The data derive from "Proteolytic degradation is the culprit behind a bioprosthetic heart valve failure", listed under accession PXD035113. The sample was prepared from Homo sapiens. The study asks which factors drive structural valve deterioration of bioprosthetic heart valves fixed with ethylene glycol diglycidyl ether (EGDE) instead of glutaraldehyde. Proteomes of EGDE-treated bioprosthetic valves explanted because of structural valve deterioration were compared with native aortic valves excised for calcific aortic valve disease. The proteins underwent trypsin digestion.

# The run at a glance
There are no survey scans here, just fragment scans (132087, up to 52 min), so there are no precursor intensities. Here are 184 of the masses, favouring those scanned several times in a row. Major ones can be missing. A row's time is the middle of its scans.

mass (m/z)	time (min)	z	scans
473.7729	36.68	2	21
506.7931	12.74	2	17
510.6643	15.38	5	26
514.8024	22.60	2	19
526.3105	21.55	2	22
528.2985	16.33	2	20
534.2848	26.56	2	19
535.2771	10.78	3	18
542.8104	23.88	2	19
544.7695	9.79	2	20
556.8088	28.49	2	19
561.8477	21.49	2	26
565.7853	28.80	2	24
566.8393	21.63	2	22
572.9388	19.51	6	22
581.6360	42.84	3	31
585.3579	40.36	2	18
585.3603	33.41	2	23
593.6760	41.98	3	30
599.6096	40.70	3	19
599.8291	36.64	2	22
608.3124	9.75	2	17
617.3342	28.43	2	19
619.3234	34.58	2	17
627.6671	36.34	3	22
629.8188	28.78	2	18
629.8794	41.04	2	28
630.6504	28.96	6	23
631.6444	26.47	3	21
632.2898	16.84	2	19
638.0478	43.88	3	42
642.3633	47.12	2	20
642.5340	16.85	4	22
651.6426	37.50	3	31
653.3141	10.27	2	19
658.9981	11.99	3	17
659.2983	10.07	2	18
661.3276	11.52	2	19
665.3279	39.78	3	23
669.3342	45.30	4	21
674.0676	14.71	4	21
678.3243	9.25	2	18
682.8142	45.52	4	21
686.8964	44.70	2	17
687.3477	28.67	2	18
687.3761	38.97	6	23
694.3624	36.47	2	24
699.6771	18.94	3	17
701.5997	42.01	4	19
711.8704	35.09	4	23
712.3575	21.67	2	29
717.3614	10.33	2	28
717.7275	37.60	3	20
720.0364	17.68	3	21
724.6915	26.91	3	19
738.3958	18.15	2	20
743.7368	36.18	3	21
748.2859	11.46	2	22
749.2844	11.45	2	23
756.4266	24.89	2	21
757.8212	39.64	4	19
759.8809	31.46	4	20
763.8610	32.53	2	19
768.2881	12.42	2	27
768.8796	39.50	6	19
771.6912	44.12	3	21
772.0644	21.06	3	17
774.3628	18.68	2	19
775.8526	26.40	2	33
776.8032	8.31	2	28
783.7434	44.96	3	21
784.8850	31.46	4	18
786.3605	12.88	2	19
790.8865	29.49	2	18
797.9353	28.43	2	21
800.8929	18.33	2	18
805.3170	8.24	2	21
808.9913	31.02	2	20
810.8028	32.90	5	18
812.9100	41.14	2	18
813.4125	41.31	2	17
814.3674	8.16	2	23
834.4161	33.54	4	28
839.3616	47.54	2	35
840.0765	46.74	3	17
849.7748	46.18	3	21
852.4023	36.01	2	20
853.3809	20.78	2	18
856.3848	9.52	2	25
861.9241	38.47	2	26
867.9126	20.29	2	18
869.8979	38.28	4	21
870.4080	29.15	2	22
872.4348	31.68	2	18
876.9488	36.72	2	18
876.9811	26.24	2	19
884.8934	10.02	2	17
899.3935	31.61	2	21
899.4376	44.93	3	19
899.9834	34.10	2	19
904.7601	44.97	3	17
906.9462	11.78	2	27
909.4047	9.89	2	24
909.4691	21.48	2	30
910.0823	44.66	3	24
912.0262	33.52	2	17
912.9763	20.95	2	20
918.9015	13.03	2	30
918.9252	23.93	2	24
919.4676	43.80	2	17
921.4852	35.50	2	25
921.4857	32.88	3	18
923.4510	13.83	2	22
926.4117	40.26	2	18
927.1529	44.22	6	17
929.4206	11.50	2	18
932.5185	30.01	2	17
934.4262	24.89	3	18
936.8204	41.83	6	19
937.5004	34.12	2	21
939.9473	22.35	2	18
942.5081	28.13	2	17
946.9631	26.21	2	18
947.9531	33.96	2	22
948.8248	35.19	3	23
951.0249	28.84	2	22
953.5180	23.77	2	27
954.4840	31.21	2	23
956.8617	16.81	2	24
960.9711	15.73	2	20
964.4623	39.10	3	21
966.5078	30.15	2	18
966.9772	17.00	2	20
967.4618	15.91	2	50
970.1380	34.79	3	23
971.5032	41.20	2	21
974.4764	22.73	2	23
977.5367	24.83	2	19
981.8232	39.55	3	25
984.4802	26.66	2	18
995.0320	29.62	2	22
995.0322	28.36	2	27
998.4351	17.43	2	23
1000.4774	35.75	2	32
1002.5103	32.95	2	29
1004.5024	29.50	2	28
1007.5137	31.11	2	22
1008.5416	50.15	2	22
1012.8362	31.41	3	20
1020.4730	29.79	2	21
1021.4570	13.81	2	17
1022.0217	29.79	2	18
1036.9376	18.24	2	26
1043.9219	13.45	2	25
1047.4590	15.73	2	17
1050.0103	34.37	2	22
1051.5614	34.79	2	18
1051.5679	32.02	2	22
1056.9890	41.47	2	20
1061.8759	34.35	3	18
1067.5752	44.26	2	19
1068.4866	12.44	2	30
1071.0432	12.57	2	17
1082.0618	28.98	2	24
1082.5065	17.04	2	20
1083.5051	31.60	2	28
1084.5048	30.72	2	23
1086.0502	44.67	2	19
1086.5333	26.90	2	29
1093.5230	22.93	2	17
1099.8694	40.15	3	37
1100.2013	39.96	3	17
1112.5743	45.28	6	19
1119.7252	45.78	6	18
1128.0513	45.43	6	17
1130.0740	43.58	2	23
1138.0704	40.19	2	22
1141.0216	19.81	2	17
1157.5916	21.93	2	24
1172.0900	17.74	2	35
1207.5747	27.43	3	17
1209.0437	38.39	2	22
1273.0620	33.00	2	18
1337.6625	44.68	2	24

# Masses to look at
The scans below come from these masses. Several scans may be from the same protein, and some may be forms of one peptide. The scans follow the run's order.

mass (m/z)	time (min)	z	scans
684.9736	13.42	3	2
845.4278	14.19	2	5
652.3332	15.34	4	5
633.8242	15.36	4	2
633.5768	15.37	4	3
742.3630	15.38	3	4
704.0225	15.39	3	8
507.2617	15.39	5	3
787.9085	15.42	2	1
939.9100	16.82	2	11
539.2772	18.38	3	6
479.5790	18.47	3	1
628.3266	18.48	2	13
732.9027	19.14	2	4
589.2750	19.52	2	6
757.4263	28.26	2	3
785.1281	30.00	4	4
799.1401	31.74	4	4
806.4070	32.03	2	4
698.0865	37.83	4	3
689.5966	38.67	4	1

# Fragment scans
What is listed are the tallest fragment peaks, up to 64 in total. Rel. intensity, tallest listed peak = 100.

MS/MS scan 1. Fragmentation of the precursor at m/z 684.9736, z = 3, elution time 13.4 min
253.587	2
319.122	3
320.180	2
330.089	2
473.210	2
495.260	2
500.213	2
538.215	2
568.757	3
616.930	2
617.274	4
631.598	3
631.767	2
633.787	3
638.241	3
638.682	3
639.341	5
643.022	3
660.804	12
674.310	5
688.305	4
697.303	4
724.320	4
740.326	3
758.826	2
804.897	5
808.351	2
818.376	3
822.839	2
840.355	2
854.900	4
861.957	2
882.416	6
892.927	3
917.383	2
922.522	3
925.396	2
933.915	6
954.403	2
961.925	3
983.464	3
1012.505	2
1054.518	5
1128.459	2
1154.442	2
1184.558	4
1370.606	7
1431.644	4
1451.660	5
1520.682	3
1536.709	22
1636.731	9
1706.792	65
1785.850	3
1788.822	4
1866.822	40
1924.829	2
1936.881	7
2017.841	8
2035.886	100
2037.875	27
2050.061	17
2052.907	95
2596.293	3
Assignments: {"a2": 319.122, "b8^2+": 500.213, "y10^2+": 660.804, "y5": 697.303, "b12^2+": 758.826, "y13^2+": 818.376, "b13^2+": 822.839, "y6": 882.416, "y15-NH3^2+": 925.396, "y15^2+": 933.915, "y7": 983.464, "y8": 1054.518, "y11-H2O": 1431.644, "y12": 1536.709, "y14": 1706.792, "y15": 1866.822, "p": 2052.907}
Peptide: WC[+57.0215]AVSEHEATK[+57.0215]C[+57.0215]QSFR
Probability: 90%
Source protein: Serotransferrin (TF, P02787)

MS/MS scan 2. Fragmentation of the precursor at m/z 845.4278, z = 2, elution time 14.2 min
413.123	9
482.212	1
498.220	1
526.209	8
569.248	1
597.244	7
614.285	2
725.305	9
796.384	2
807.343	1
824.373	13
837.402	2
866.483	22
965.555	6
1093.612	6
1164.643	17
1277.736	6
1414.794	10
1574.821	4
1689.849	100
Assignments: {"b3": 413.123, "b4": 526.209, "a5": 569.248, "b5": 597.244, "b6": 725.305, "b7-NH3": 807.343, "b7": 824.373, "y8": 866.483, "y9": 965.555, "y10": 1093.612, "y11": 1164.643, "y12": 1277.736, "y13": 1414.794, "y14": 1574.821, "p": 1689.849}
Peptide: DC[+57.0215]HLAQVPSHTVVAR
Probability: 99%
Source protein: Serotransferrin (TF, P02787)

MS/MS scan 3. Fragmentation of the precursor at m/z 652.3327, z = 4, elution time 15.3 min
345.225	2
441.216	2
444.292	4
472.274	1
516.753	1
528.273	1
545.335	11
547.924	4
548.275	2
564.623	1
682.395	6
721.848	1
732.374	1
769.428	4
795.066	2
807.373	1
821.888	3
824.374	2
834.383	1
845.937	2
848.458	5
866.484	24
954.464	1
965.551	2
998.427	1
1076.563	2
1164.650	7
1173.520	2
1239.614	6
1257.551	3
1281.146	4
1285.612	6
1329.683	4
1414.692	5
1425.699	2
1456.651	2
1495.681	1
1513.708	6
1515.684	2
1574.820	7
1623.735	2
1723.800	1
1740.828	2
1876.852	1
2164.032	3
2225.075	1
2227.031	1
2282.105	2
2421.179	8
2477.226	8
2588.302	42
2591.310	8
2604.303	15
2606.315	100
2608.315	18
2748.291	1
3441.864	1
Assignments: {"y3": 345.225, "y4": 444.292, "y13^3+": 472.274, "b8^2+": 516.753, "y5": 545.335, "b13^3+": 547.924, "y6": 682.395, "b11^2+": 721.848, "y7": 769.428, "y8-H2O": 848.458, "y8": 866.484, "b16-NH3^2+": 954.464, "y9": 965.551, "y11": 1164.650, "y21^2+": 1239.614, "b12-H2O": 1495.681, "b12": 1513.708, "y14": 1574.820, "b13-H2O": 1623.735, "b14-NH3": 1723.800, "b14": 1740.828, "y19": 2282.105, "p": 2606.315}
Peptide: KPVDEYK[+57.0215]DC[+57.0215]HLAQVPSHTVVAR
Probability: 20%
Alternative assignments: KPVDE[+57.0215]YKDC[+57.0215]HLAQVPSHTVVAR, 10%; KPVDEYKD[+57.0215]C[+57.0215]HLAQVPSHTVVAR, 10%; KPVD[+57.0215]EYKDC[+57.0215]HLAQVPSHTVVAR, 10%; other, 50%
Same sequence; the site is what is uncertain.
Source protein: Serotransferrin (TF, P02787), if the peptide is right

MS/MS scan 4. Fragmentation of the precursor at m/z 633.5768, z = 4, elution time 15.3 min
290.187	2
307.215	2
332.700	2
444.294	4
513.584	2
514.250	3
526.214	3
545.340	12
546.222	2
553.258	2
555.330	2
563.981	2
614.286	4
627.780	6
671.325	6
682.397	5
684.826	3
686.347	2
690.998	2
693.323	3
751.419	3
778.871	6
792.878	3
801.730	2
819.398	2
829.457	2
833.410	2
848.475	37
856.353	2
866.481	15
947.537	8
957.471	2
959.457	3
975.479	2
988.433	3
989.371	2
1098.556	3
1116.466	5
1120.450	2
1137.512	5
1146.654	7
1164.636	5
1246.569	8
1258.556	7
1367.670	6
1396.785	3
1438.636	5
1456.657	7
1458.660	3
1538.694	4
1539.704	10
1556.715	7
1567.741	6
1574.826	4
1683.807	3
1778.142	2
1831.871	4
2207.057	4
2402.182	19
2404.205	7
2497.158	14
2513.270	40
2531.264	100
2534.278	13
Assignments: {"b3-H2O": 307.215, "y6-H2O^2+": 332.700, "y4": 444.294, "y5": 545.340, "b10-H2O^2+": 627.780, "y6": 682.397, "b11-NH3^2+": 684.826, "b11^2+": 693.323, "y7": 751.419, "b13^2+": 792.878, "y21^3+": 801.730, "b14-H2O^2+": 833.410, "y8": 848.475, "y9": 947.537, "b8-H2O": 957.471, "b8": 975.479, "y11": 1146.654, "y13": 1396.785, "b13-NH3": 1567.741, "b14": 1683.807, "b16-H2O": 1831.871, "y19": 2207.057, "p": 2531.264}
Peptide: KPVDEYKDC[+57.0215]HLAQVPS[-18.0106]HTVVAR
Probability: 85%
Alternative assignments: other, 15%
Source protein: Serotransferrin (TF, P02787)

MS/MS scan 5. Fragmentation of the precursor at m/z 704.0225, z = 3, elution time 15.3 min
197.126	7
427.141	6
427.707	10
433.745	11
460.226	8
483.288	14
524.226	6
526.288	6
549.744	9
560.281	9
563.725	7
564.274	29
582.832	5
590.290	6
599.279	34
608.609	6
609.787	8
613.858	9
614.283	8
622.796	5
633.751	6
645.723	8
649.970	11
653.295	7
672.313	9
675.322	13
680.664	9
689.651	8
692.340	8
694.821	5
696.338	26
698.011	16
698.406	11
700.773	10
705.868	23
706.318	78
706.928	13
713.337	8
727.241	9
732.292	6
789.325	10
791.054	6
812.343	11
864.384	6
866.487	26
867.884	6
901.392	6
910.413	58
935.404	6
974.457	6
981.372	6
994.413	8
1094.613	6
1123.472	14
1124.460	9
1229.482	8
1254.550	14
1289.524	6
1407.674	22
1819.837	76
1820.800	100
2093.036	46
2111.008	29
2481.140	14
Assignments: {"y8^2+": 433.745, "y9^2+": 483.288, "y11^2+": 582.832, "b10-NH3^2+": 614.283, "b10^2+": 622.796, "p-H2O^3+": 698.011, "b12-NH3^2+": 706.318, "y8": 866.487}
Peptide: EYKDC[+57.0215]HLAQVPSHTVVAR
Probability: 35%
Alternative assignments: other, 65%
Source protein: Serotransferrin (TF, P02787), if the peptide is right

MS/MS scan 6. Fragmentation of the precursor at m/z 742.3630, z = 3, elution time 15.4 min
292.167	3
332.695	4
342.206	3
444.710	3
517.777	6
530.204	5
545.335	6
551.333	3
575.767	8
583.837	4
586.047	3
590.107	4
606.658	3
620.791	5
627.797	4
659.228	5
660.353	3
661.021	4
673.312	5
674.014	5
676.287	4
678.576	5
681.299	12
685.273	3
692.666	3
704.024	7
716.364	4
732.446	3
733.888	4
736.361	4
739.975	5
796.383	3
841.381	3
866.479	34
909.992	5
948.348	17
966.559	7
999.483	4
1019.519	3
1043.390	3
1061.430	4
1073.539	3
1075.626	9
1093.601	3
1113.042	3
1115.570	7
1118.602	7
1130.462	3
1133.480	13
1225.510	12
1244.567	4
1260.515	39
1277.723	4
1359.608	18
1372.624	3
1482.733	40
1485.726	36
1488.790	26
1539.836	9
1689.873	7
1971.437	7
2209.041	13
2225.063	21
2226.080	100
Compared with scan 2, the neutral mass is about 535.23 Da heavier. The peaks in common include scan 2's y8, y10 and y12. Shifted by that mass: that scan's b3 to 948.348 (b7 here), b4 to 1061.430 (b8 here), b6 to 1260.515 (b10 here), b7 to 1359.608 (b11 here).
Assignments: {"y6-H2O^2+": 332.695, "y5": 545.335, "p-H2O^3+": 736.361, "y8": 866.479, "b7": 948.348, "b8": 1061.430, "y10": 1093.601, "p^2+": 1113.042, "b10": 1260.515, "y12": 1277.723, "b11": 1359.608, "y15": 1689.873, "p": 2225.063}
Peptide: DEYKDC[+57.0215]HLAQVPSHTVVAR
Probability: 70%
Alternative assignments: other, 30%
Source protein: Serotransferrin (TF, P02787), if the peptide is right

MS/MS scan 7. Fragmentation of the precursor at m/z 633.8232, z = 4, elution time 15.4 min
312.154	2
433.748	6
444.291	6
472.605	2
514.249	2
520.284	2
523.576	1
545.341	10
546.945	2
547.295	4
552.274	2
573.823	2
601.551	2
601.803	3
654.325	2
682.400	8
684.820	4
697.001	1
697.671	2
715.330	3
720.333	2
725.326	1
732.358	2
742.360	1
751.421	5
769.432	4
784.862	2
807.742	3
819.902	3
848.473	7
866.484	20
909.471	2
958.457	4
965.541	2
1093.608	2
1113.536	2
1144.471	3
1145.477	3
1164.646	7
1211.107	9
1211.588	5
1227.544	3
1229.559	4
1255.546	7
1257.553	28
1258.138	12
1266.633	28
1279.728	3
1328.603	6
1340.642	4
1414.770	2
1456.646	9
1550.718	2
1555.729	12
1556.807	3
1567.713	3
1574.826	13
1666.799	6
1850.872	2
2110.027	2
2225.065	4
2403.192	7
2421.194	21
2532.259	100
Assignments: none made
Peptide: unassigned

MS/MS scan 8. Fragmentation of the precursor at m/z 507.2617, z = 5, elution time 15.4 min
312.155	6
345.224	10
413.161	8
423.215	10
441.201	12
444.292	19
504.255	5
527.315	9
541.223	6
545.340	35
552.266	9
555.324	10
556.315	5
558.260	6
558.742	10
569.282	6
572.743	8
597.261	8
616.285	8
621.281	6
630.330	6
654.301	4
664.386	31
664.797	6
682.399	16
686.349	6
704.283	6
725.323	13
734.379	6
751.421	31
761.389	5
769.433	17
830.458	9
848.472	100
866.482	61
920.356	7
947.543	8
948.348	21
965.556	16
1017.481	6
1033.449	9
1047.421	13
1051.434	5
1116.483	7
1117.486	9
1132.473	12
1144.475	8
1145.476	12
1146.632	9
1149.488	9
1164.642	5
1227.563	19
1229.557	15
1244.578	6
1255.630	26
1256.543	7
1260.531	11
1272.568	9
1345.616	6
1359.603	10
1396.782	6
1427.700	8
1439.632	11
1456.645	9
Assignments: none made
Peptide: none found

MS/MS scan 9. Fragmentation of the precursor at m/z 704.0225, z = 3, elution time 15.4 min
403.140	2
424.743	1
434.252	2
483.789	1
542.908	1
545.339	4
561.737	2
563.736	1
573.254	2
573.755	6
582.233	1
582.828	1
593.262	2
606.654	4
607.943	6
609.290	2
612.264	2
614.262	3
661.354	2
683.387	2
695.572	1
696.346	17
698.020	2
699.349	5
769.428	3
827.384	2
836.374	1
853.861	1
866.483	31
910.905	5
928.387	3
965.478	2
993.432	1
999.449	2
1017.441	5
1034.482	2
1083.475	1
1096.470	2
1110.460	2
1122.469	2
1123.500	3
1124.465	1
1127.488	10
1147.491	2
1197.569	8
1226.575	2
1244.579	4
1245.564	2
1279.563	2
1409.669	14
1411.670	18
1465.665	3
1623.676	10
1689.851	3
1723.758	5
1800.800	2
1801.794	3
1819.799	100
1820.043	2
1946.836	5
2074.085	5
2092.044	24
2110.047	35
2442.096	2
Relative to scan 2, this peptide measures about 420.20 Da heavier. Shared peaks include that scan's y8. Shifted by that mass: that scan's b5 to 1017.441 (b8 here), b7 to 1244.579 (b10 here).
Assignments: {"y8-H2O^2+": 424.743, "y5": 545.339, "b9^2+": 573.254, "y11^2+": 582.828, "y16^3+": 606.654, "p-H2O^3+": 698.020, "y7": 769.428, "y8": 866.483, "b7-H2O": 928.387, "b8-H2O": 999.449, "b8": 1017.441, "b9-H2O": 1127.488, "b10-H2O": 1226.575, "b10": 1244.579, "y15": 1689.851, "p": 2110.047}
Peptide: EYKDC[+57.0215]HLAQVPSHTVVAR
Probability: 90%
Source protein: Serotransferrin (TF, P02787)

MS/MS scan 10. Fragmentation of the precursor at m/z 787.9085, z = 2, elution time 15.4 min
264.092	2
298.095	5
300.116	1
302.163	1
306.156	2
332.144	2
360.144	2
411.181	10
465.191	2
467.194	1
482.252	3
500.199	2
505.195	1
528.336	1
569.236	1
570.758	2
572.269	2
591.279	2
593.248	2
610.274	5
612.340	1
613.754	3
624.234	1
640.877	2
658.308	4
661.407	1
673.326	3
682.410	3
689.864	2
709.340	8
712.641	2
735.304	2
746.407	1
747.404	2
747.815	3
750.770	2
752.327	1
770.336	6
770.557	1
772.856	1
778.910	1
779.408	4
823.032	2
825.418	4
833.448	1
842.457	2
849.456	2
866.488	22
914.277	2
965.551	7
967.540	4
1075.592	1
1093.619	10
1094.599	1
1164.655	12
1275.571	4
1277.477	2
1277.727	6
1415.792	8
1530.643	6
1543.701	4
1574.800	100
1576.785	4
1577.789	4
Against scan 2, this peptide measures about 115.04 Da lighter. Recurring here: that scan's y8, y9, y10, y11 and y12. Shifted by that mass: that scan's b4 to 411.181 (b3 here), b6 to 610.274 (b5 here), b7 to 709.340 (b6 here).
Assignments: {"b2": 298.095, "b3": 411.181, "b5-NH3": 593.248, "b5": 610.274, "y6": 682.410, "b6": 709.340, "p-H2O^2+": 778.910, "p-NH3^2+": 779.408, "y8-NH3": 849.456, "y8": 866.488, "y9": 965.551, "y10-H2O": 1075.592, "y10": 1093.619, "y11": 1164.655, "y12": 1277.727}
Peptide: C[+57.0215]HLAQVPSHTVVAR
Probability: 85%
Alternative assignments: other, 15%
Source protein: Serotransferrin (TF, P02787)

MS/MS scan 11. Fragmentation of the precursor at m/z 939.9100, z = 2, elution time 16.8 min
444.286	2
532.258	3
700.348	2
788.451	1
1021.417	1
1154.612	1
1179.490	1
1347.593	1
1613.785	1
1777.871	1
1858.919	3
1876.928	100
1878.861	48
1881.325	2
Assignments: {"y4": 532.258, "y6": 700.348, "b8": 1021.417, "b10": 1179.490, "b12": 1347.593}
Peptide: LSC[+57.0215]SYSHWSAPAPQC[+57.0215]K
Probability: 60%
Alternative assignments: other, 40%
Source protein: C4b-binding protein alpha chain (C4BPA, P04003), if the peptide is right

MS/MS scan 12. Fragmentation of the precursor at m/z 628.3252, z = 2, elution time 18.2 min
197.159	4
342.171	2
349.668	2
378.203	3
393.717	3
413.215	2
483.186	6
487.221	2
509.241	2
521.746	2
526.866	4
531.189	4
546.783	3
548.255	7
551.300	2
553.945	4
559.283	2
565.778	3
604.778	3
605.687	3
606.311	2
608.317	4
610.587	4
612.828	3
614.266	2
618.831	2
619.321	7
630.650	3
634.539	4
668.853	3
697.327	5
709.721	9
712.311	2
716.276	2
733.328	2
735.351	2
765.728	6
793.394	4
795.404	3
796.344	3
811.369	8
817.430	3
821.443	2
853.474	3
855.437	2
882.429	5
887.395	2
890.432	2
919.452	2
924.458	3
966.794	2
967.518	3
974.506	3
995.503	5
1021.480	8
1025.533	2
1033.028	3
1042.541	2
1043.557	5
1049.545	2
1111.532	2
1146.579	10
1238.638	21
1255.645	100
Assignments: {"p-H2O^2+": 619.321, "b6": 697.327, "b7": 811.369, "y7-H2O": 817.430, "b8": 924.458, "b9": 995.503, "y9": 1049.545, "p": 1255.645}
Peptide: HS[-18.0106]TIFENLANK
Probability: 15%
Alternative assignments: HSTIFE[-18.0106]NLANK, 15%; HST[-18.0106]IFENLANK, 5%; other, 65%
Same sequence; the site is what is uncertain.
Source protein: Serotransferrin (TF, P02787), if the peptide is right

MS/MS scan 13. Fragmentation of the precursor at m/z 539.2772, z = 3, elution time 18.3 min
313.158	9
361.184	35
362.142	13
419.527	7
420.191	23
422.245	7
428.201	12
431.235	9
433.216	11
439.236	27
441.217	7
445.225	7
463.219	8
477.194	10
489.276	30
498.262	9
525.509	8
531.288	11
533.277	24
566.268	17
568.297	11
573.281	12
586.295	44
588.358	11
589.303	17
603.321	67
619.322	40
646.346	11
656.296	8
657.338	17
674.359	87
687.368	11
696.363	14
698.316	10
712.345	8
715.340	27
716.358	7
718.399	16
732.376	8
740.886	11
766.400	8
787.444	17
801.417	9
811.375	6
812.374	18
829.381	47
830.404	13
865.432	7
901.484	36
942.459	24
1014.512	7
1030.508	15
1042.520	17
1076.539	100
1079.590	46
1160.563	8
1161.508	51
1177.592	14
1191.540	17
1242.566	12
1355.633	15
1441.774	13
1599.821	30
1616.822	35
Assignments: {"y3": 361.184, "b4": 439.236, "b8-NH3^2+": 463.219, "y4": 489.276, "p-H2O^3+": 533.277, "b5-H2O": 568.297, "b5": 586.295, "y10^2+": 589.303, "y5": 603.321, "b11-H2O^2+": 619.322, "y6-NH3": 657.338, "y6": 674.359, "y12-H2O^2+": 687.368, "y12^2+": 696.363, "b13-H2O^2+": 712.345, "b6": 715.340, "y7": 787.444, "b7-H2O": 811.375, "b7": 829.381, "y8": 901.484, "b8": 942.459, "y9": 1030.508, "y10-NH3": 1160.563, "y10": 1177.592}
Peptide: HSTIFENLANKADR
Probability: 99%
Source protein: Serotransferrin (TF, P02787)

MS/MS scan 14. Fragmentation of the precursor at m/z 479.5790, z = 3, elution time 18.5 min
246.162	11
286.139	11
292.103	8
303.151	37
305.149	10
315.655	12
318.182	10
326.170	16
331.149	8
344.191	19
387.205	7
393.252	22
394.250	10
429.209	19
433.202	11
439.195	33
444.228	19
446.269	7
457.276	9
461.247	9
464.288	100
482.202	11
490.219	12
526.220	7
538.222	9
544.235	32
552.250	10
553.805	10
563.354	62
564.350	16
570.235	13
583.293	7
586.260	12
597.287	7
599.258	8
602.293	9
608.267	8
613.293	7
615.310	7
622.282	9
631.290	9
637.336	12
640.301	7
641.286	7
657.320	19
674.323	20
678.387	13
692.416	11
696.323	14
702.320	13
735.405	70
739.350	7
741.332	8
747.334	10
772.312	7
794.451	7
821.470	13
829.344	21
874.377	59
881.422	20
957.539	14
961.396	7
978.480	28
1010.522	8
Assignments: {"int DVA": 286.139, "a2": 303.151, "int VAF": 318.182, "b2": 331.149, "y3": 393.252, "y4": 464.288, "y11^2+": 553.805, "y5": 563.354, "b5": 631.290, "y6": 678.387, "b6": 702.320, "y7": 735.405, "b7-H2O": 741.332, "b8": 874.377, "y10": 978.480}
Peptide: [+57.0215]-C[+57.0215]LKDGAGDVAFVK
Probability: 60%
Alternative assignments: C[+57.0215]LK[+57.0215]DGAGDVAFVK, 10%; other, 30%
Same sequence; the site is what is uncertain.
Source protein: Serotransferrin (TF, P02787), if the peptide is right

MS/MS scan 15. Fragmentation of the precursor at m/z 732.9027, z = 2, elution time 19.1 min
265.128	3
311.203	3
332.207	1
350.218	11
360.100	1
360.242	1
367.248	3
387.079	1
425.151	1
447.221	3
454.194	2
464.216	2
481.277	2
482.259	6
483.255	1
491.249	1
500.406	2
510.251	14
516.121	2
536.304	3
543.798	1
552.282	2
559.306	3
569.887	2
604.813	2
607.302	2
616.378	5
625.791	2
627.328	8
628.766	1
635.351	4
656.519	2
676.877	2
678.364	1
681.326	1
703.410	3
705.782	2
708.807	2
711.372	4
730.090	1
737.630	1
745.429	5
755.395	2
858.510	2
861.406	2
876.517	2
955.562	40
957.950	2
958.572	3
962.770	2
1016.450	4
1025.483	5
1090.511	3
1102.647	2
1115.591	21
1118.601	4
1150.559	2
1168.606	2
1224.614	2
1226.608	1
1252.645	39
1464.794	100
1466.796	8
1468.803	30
Assignments: {"b3-H2O": 332.207, "b3": 350.218, "a4": 482.259, "b4": 510.251, "b5": 607.302, "y5": 616.378, "y6": 745.429, "y7": 858.510, "y8": 955.562, "y9": 1115.591, "y10": 1252.645, "p": 1464.794}
Peptide: LVHC[+57.0215]PIETQVLR
Probability: 99%
Source protein: Retinoic acid receptor responder protein 2 (RARRES2, Q99969)

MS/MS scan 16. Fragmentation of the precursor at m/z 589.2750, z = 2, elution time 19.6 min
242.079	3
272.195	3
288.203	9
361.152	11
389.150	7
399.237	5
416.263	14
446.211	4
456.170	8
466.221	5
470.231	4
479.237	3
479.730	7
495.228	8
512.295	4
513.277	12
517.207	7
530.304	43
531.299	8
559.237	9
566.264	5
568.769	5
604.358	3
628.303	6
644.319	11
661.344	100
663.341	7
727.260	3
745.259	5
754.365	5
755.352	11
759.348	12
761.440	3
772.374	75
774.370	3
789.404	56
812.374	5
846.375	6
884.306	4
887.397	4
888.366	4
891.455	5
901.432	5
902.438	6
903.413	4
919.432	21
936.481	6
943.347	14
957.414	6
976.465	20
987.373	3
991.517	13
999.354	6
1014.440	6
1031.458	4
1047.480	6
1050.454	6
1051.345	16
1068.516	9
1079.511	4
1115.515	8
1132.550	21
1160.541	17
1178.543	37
Assignments: {"b3": 242.079, "y2": 288.203, "a4": 361.152, "b4": 389.150, "y3-NH3": 399.237, "y3": 416.263, "y4-H2O": 512.295, "y4-NH3": 513.277, "b5": 517.207, "y4": 530.304, "y5-NH3": 644.319, "y5": 661.344, "b7-NH3": 745.259, "y6-NH3": 772.374, "y6": 789.404, "y7-NH3": 919.432, "y7": 936.481, "y8-NH3": 976.465}
Peptide: DS[-18.0106]GFQMNQLR
Probability: 45%
Alternative assignments: D[-18.0106]SGFQMNQLR, 45%
Same sequence; the site is what is uncertain.
Source protein: Serotransferrin (TF, P02787)

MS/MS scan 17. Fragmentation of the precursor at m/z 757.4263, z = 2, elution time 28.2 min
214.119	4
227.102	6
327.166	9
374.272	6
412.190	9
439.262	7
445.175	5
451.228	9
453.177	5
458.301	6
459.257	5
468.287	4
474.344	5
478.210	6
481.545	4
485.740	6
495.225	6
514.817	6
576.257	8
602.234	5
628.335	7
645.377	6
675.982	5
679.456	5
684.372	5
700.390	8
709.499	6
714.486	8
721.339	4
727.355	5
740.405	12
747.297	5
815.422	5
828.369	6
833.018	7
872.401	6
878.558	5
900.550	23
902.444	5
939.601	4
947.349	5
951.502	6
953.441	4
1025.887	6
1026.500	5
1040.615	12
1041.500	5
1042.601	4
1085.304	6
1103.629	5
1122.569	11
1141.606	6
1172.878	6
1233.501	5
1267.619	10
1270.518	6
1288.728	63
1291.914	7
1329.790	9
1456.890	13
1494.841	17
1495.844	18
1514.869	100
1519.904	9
Assignments: {"b3": 327.166, "y3": 374.272, "b12^2+": 684.372, "y12-NH3^2+": 700.390, "y7": 714.486, "b8-NH3": 953.441, "y9": 1040.615, "b9": 1041.500, "b10-H2O": 1122.569, "y11": 1288.728}
Peptide: PQTFYYAVAVVKK
Probability: 99%
Source protein: Serotransferrin (TF, P02787)

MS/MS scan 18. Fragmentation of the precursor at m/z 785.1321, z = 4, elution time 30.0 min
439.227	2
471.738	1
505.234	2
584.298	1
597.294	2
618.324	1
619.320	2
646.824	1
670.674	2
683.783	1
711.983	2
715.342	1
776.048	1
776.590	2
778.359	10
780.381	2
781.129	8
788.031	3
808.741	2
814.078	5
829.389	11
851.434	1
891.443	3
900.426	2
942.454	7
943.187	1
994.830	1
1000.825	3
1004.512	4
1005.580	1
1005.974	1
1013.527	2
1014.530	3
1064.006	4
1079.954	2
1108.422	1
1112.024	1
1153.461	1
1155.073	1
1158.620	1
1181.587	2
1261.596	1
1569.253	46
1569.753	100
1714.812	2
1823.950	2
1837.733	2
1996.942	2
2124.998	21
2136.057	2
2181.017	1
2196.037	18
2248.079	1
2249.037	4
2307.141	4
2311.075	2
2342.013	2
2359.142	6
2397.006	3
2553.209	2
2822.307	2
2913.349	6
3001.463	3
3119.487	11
Compared with scan 13, this peptide measures about 1521.69 Da heavier. Recurring here: that scan's b4, b6, b7 and b8. Moved by the same mass: that scan's y5 to 2124.998 (y17 here), y6 to 2196.037 (y18 here).
Assignments: {"b4": 439.227, "b8^2+": 471.738, "y4": 505.234, "y5": 618.324, "b11-H2O^2+": 619.320, "b6": 715.342, "y6": 778.359, "b7": 829.389, "y7": 891.443, "y22^3+": 900.426, "b8": 942.454, "y25^3+": 1000.825, "y8": 1004.512, "y16^2+": 1005.974, "y19^2+": 1155.073, "p^2+": 1569.253, "p^2+ iso1": 1569.753, "y17": 2124.998, "y18": 2196.037, "y24": 2913.349}
Peptide: HSTIFENLANKADRDQ[+0.9840]YELLC[+57.0215]LDNTR
Probability: 55%
Alternative assignments: HSTIFENLAN[+0.9840]KADRDQYELLC[+57.0215]LDNTR, 35%; other, 10%
Same sequence; the site is what is uncertain.
Source protein: Serotransferrin (TF, P02787)

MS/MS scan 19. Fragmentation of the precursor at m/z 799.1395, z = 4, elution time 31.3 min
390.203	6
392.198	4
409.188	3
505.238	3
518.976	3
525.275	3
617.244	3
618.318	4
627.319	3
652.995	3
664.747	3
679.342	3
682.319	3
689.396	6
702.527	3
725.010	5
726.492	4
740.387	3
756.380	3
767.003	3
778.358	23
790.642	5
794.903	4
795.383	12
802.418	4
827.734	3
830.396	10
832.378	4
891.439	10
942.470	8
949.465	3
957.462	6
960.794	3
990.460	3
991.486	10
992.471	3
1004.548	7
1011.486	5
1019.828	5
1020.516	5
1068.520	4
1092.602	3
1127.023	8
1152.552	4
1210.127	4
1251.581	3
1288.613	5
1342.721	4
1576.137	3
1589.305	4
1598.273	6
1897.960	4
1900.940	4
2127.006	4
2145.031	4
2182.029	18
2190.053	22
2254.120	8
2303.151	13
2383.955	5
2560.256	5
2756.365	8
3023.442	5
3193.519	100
Assignments: {"y3": 390.203, "y4": 505.238, "y5": 618.318, "y6": 778.358, "y7": 891.439, "b8": 942.470, "b16^2+": 949.465, "b21^2+": 1288.613, "b18": 2190.053, "b19": 2303.151}
Peptide: HSTIFENLANK[+57.0215]ADRDQYELLC[+57.0215]LDNTR
Probability: 15%
Alternative assignments: HSTIFENLANKAD[+57.0215]RDQYELLC[+57.0215]LDNTR, 10%; HSTIFENLANKADRD[+57.0215]QYELLC[+57.0215]LDNTR, 10%; other, 65%
Same sequence; the site is what is uncertain.
Source protein: Serotransferrin (TF, P02787), if the peptide is right

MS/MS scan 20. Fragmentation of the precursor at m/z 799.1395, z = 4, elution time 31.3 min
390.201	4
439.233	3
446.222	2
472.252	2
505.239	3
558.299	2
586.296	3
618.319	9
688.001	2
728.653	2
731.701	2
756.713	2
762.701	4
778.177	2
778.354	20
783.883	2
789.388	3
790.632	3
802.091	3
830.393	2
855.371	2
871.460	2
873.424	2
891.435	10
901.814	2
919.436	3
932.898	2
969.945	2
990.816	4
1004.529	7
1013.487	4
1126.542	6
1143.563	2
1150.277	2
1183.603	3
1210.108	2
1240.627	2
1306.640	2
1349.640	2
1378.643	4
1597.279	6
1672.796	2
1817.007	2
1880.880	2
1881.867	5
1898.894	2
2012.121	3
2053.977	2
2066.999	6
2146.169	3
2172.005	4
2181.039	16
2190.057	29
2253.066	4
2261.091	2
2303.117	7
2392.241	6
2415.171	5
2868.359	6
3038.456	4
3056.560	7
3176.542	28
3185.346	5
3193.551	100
Assignments: {"int IFE": 390.201, "b4": 439.233, "y7^2+": 446.222, "y4": 505.239, "b5": 586.296, "y5": 618.319, "y6": 778.354, "y7-H2O": 873.424, "y7": 891.435, "y15^2+": 969.945, "y8": 1004.529, "b9": 1013.487, "y18^2+": 1126.542, "b19-NH3^2+": 1143.563, "p^2+": 1597.279, "b16-NH3": 1880.880, "y16": 2066.999, "b18-H2O": 2172.005, "y17": 2181.039, "b18": 2190.057, "b19": 2303.117, "y23": 2868.359, "y25-H2O": 3038.456, "p": 3193.551}
Peptide: HSTIFENLANKAD[+57.0215]RDQYELLC[+57.0215]LDNTR
Probability: 10%
Alternative assignments: HSTIFENLANKADRD[+57.0215]QYELLC[+57.0215]LDNTR, 10%; HSTIFENLANK[+57.0215]ADRDQYELLC[+57.0215]LDNTR, 10%; HSTIFENLANKADRDQYE[+57.0215]LLC[+57.0215]LDNTR, 10%; other, 60%
Same sequence; the site is what is uncertain.
Source protein: Serotransferrin (TF, P02787), if the peptide is right

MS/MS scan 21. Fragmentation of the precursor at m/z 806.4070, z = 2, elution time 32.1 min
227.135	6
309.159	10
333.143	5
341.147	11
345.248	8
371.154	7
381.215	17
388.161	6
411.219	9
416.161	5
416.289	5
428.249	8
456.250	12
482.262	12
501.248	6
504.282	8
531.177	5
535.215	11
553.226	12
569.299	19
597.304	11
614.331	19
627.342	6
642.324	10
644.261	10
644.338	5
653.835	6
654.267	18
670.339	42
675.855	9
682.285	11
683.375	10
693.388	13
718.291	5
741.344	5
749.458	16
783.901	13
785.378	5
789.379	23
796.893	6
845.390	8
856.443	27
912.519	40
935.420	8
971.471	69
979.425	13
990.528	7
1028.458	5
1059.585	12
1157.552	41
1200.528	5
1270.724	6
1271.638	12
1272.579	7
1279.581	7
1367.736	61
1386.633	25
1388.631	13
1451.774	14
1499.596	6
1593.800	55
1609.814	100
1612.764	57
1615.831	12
Assignments: {"y3": 345.248, "y4": 416.289, "b5-H2O": 535.215, "b5": 553.226, "y11-NH3^2+": 627.342, "y12-NH3^2+": 675.855, "b6-H2O": 682.285, "y7": 749.458, "y8": 912.519, "y9": 1059.585, "y12": 1367.736}
Peptide: EDPQT[-18.0106]FYYAVAVVK
Probability: 15%
Alternative assignments: ED[-18.0106]PQTFYYAVAVVK, 10%; E[-18.0106]DPQTFYYAVAVVK, 10%; other, 65%
Same sequence; the site is what is uncertain.
Source protein: Serotransferrin (TF, P02787), if the peptide is right

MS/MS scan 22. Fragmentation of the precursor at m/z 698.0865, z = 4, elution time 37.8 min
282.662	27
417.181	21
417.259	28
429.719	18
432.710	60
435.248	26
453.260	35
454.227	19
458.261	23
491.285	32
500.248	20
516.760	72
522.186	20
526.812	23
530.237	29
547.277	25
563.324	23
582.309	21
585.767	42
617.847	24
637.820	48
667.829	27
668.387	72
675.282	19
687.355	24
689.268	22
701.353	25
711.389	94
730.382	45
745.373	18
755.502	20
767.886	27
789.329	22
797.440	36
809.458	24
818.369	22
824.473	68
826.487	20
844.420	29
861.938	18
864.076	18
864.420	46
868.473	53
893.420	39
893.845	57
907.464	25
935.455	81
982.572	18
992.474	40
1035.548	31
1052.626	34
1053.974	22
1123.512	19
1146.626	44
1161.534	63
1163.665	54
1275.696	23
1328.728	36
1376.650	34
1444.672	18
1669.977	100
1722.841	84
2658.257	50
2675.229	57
Assignments: {"y9^2+": 491.285, "y10^2+": 526.812, "b5": 530.237, "y7": 797.440, "y15^2+": 844.420, "y8": 868.473, "y10": 1052.626, "y12": 1328.728, "y24-H2O": 2658.257}
Peptide: LSDVDRDGMLDDEEFALASHLIEAK
Probability: 90%
Source protein: EH domain-containing protein 2 (EHD2, Q9NZN4)

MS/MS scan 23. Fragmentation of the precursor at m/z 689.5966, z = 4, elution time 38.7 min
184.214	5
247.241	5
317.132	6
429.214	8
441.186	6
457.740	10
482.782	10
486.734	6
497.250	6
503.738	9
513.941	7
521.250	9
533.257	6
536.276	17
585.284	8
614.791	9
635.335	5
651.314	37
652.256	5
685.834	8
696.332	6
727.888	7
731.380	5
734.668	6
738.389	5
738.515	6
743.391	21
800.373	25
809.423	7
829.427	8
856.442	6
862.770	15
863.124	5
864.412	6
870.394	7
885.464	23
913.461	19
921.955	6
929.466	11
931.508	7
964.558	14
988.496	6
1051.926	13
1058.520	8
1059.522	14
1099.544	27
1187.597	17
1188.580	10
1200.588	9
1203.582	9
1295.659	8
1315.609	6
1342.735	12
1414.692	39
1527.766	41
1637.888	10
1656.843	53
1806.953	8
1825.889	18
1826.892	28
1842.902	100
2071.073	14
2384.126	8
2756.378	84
Assignments: {"int IWE": 429.214, "y9-H2O^2+": 521.250, "y10-H2O^2+": 585.284, "b11^2+": 614.791, "y11^2+": 651.314, "y6": 731.380, "b8": 800.373, "b9": 913.461, "y15^2+": 921.955, "y8": 988.496, "y9": 1059.522, "b10": 1099.544, "y10": 1187.597, "y12": 1414.692, "y13": 1527.766, "y14": 1656.843, "y15-NH3": 1825.889, "y15-NH3 iso1": 1826.892, "y15": 1842.902}
Peptide: S[-18.0106]MGGKEDLIWELLNQAQEHFGKDK
Probability: 15%
Alternative assignments: SMGGKED[-18.0106]LIWELLNQAQEHFGKDK, 10%; SMGGKE[-18.0106]DLIWELLNQAQEHFGKDK, 10%; other, 65%
Same sequence; the site is what is uncertain.
Source protein: Serotransferrin (TF, P02787), if the peptide is right

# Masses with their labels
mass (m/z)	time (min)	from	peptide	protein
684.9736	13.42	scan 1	WC[+57.0215]AVSEHEATK[+57.0215]C[+57.0215]QSFR	TF
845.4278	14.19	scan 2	DC[+57.0215]HLAQVPSHTVVAR	TF
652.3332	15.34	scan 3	KPVDEYK[+57.0215]DC[+57.0215]HLAQVPSHTVVAR (only a guess)	TF, if the peptide is right
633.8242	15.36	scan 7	unknown	-
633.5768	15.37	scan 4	KPVDEYKDC[+57.0215]HLAQVPS[-18.0106]HTVVAR	TF
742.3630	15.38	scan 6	DEYKDC[+57.0215]HLAQVPSHTVVAR (uncertain)	TF, if the peptide is right
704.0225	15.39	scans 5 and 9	EYKDC[+57.0215]HLAQVPSHTVVAR	TF
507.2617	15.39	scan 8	unknown	-
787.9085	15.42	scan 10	C[+57.0215]HLAQVPSHTVVAR	TF
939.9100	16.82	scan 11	LSC[+57.0215]SYSHWSAPAPQC[+57.0215]K (uncertain)	C4BPA, if the peptide is right
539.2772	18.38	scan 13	HSTIFENLANKADR	TF
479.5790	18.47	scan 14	[+57.0215]-C[+57.0215]LKDGAGDVAFVK (uncertain)	TF, if the peptide is right
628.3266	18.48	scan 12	HS[-18.0106]TIFENLANK (only a guess)	TF, if the peptide is right
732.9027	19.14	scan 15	LVHC[+57.0215]PIETQVLR	RARRES2
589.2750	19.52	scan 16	DS[-18.0106]GFQMNQLR (site uncertain)	TF
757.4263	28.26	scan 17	PQTFYYAVAVVKK	TF
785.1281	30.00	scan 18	HSTIFENLANKADRDQ[+0.9840]YELLC[+57.0215]LDNTR (site uncertain)	TF
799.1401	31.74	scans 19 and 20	HSTIFENLANK[+57.0215]ADRDQYELLC[+57.0215]LDNTR (only a guess)	TF, if the peptide is right
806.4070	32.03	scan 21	EDPQT[-18.0106]FYYAVAVVK (only a guess)	TF, if the peptide is right
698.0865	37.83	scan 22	LSDVDRDGMLDDEEFALASHLIEAK	EHD2
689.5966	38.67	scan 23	S[-18.0106]MGGKEDLIWELLNQAQEHFGKDK (only a guess)	TF, if the peptide is right

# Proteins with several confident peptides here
- Scans 1, 2, 4, 9, 10, 13, 16, 17 and 18: 9 peptides of Serotransferrin (TF, P02787). These scans cover residues 27-42, 110-132 and 226-273 of its 698 residues. Scans 3, 5, 6, 12, 14, 19, 20, 21 and 23 may belong here too.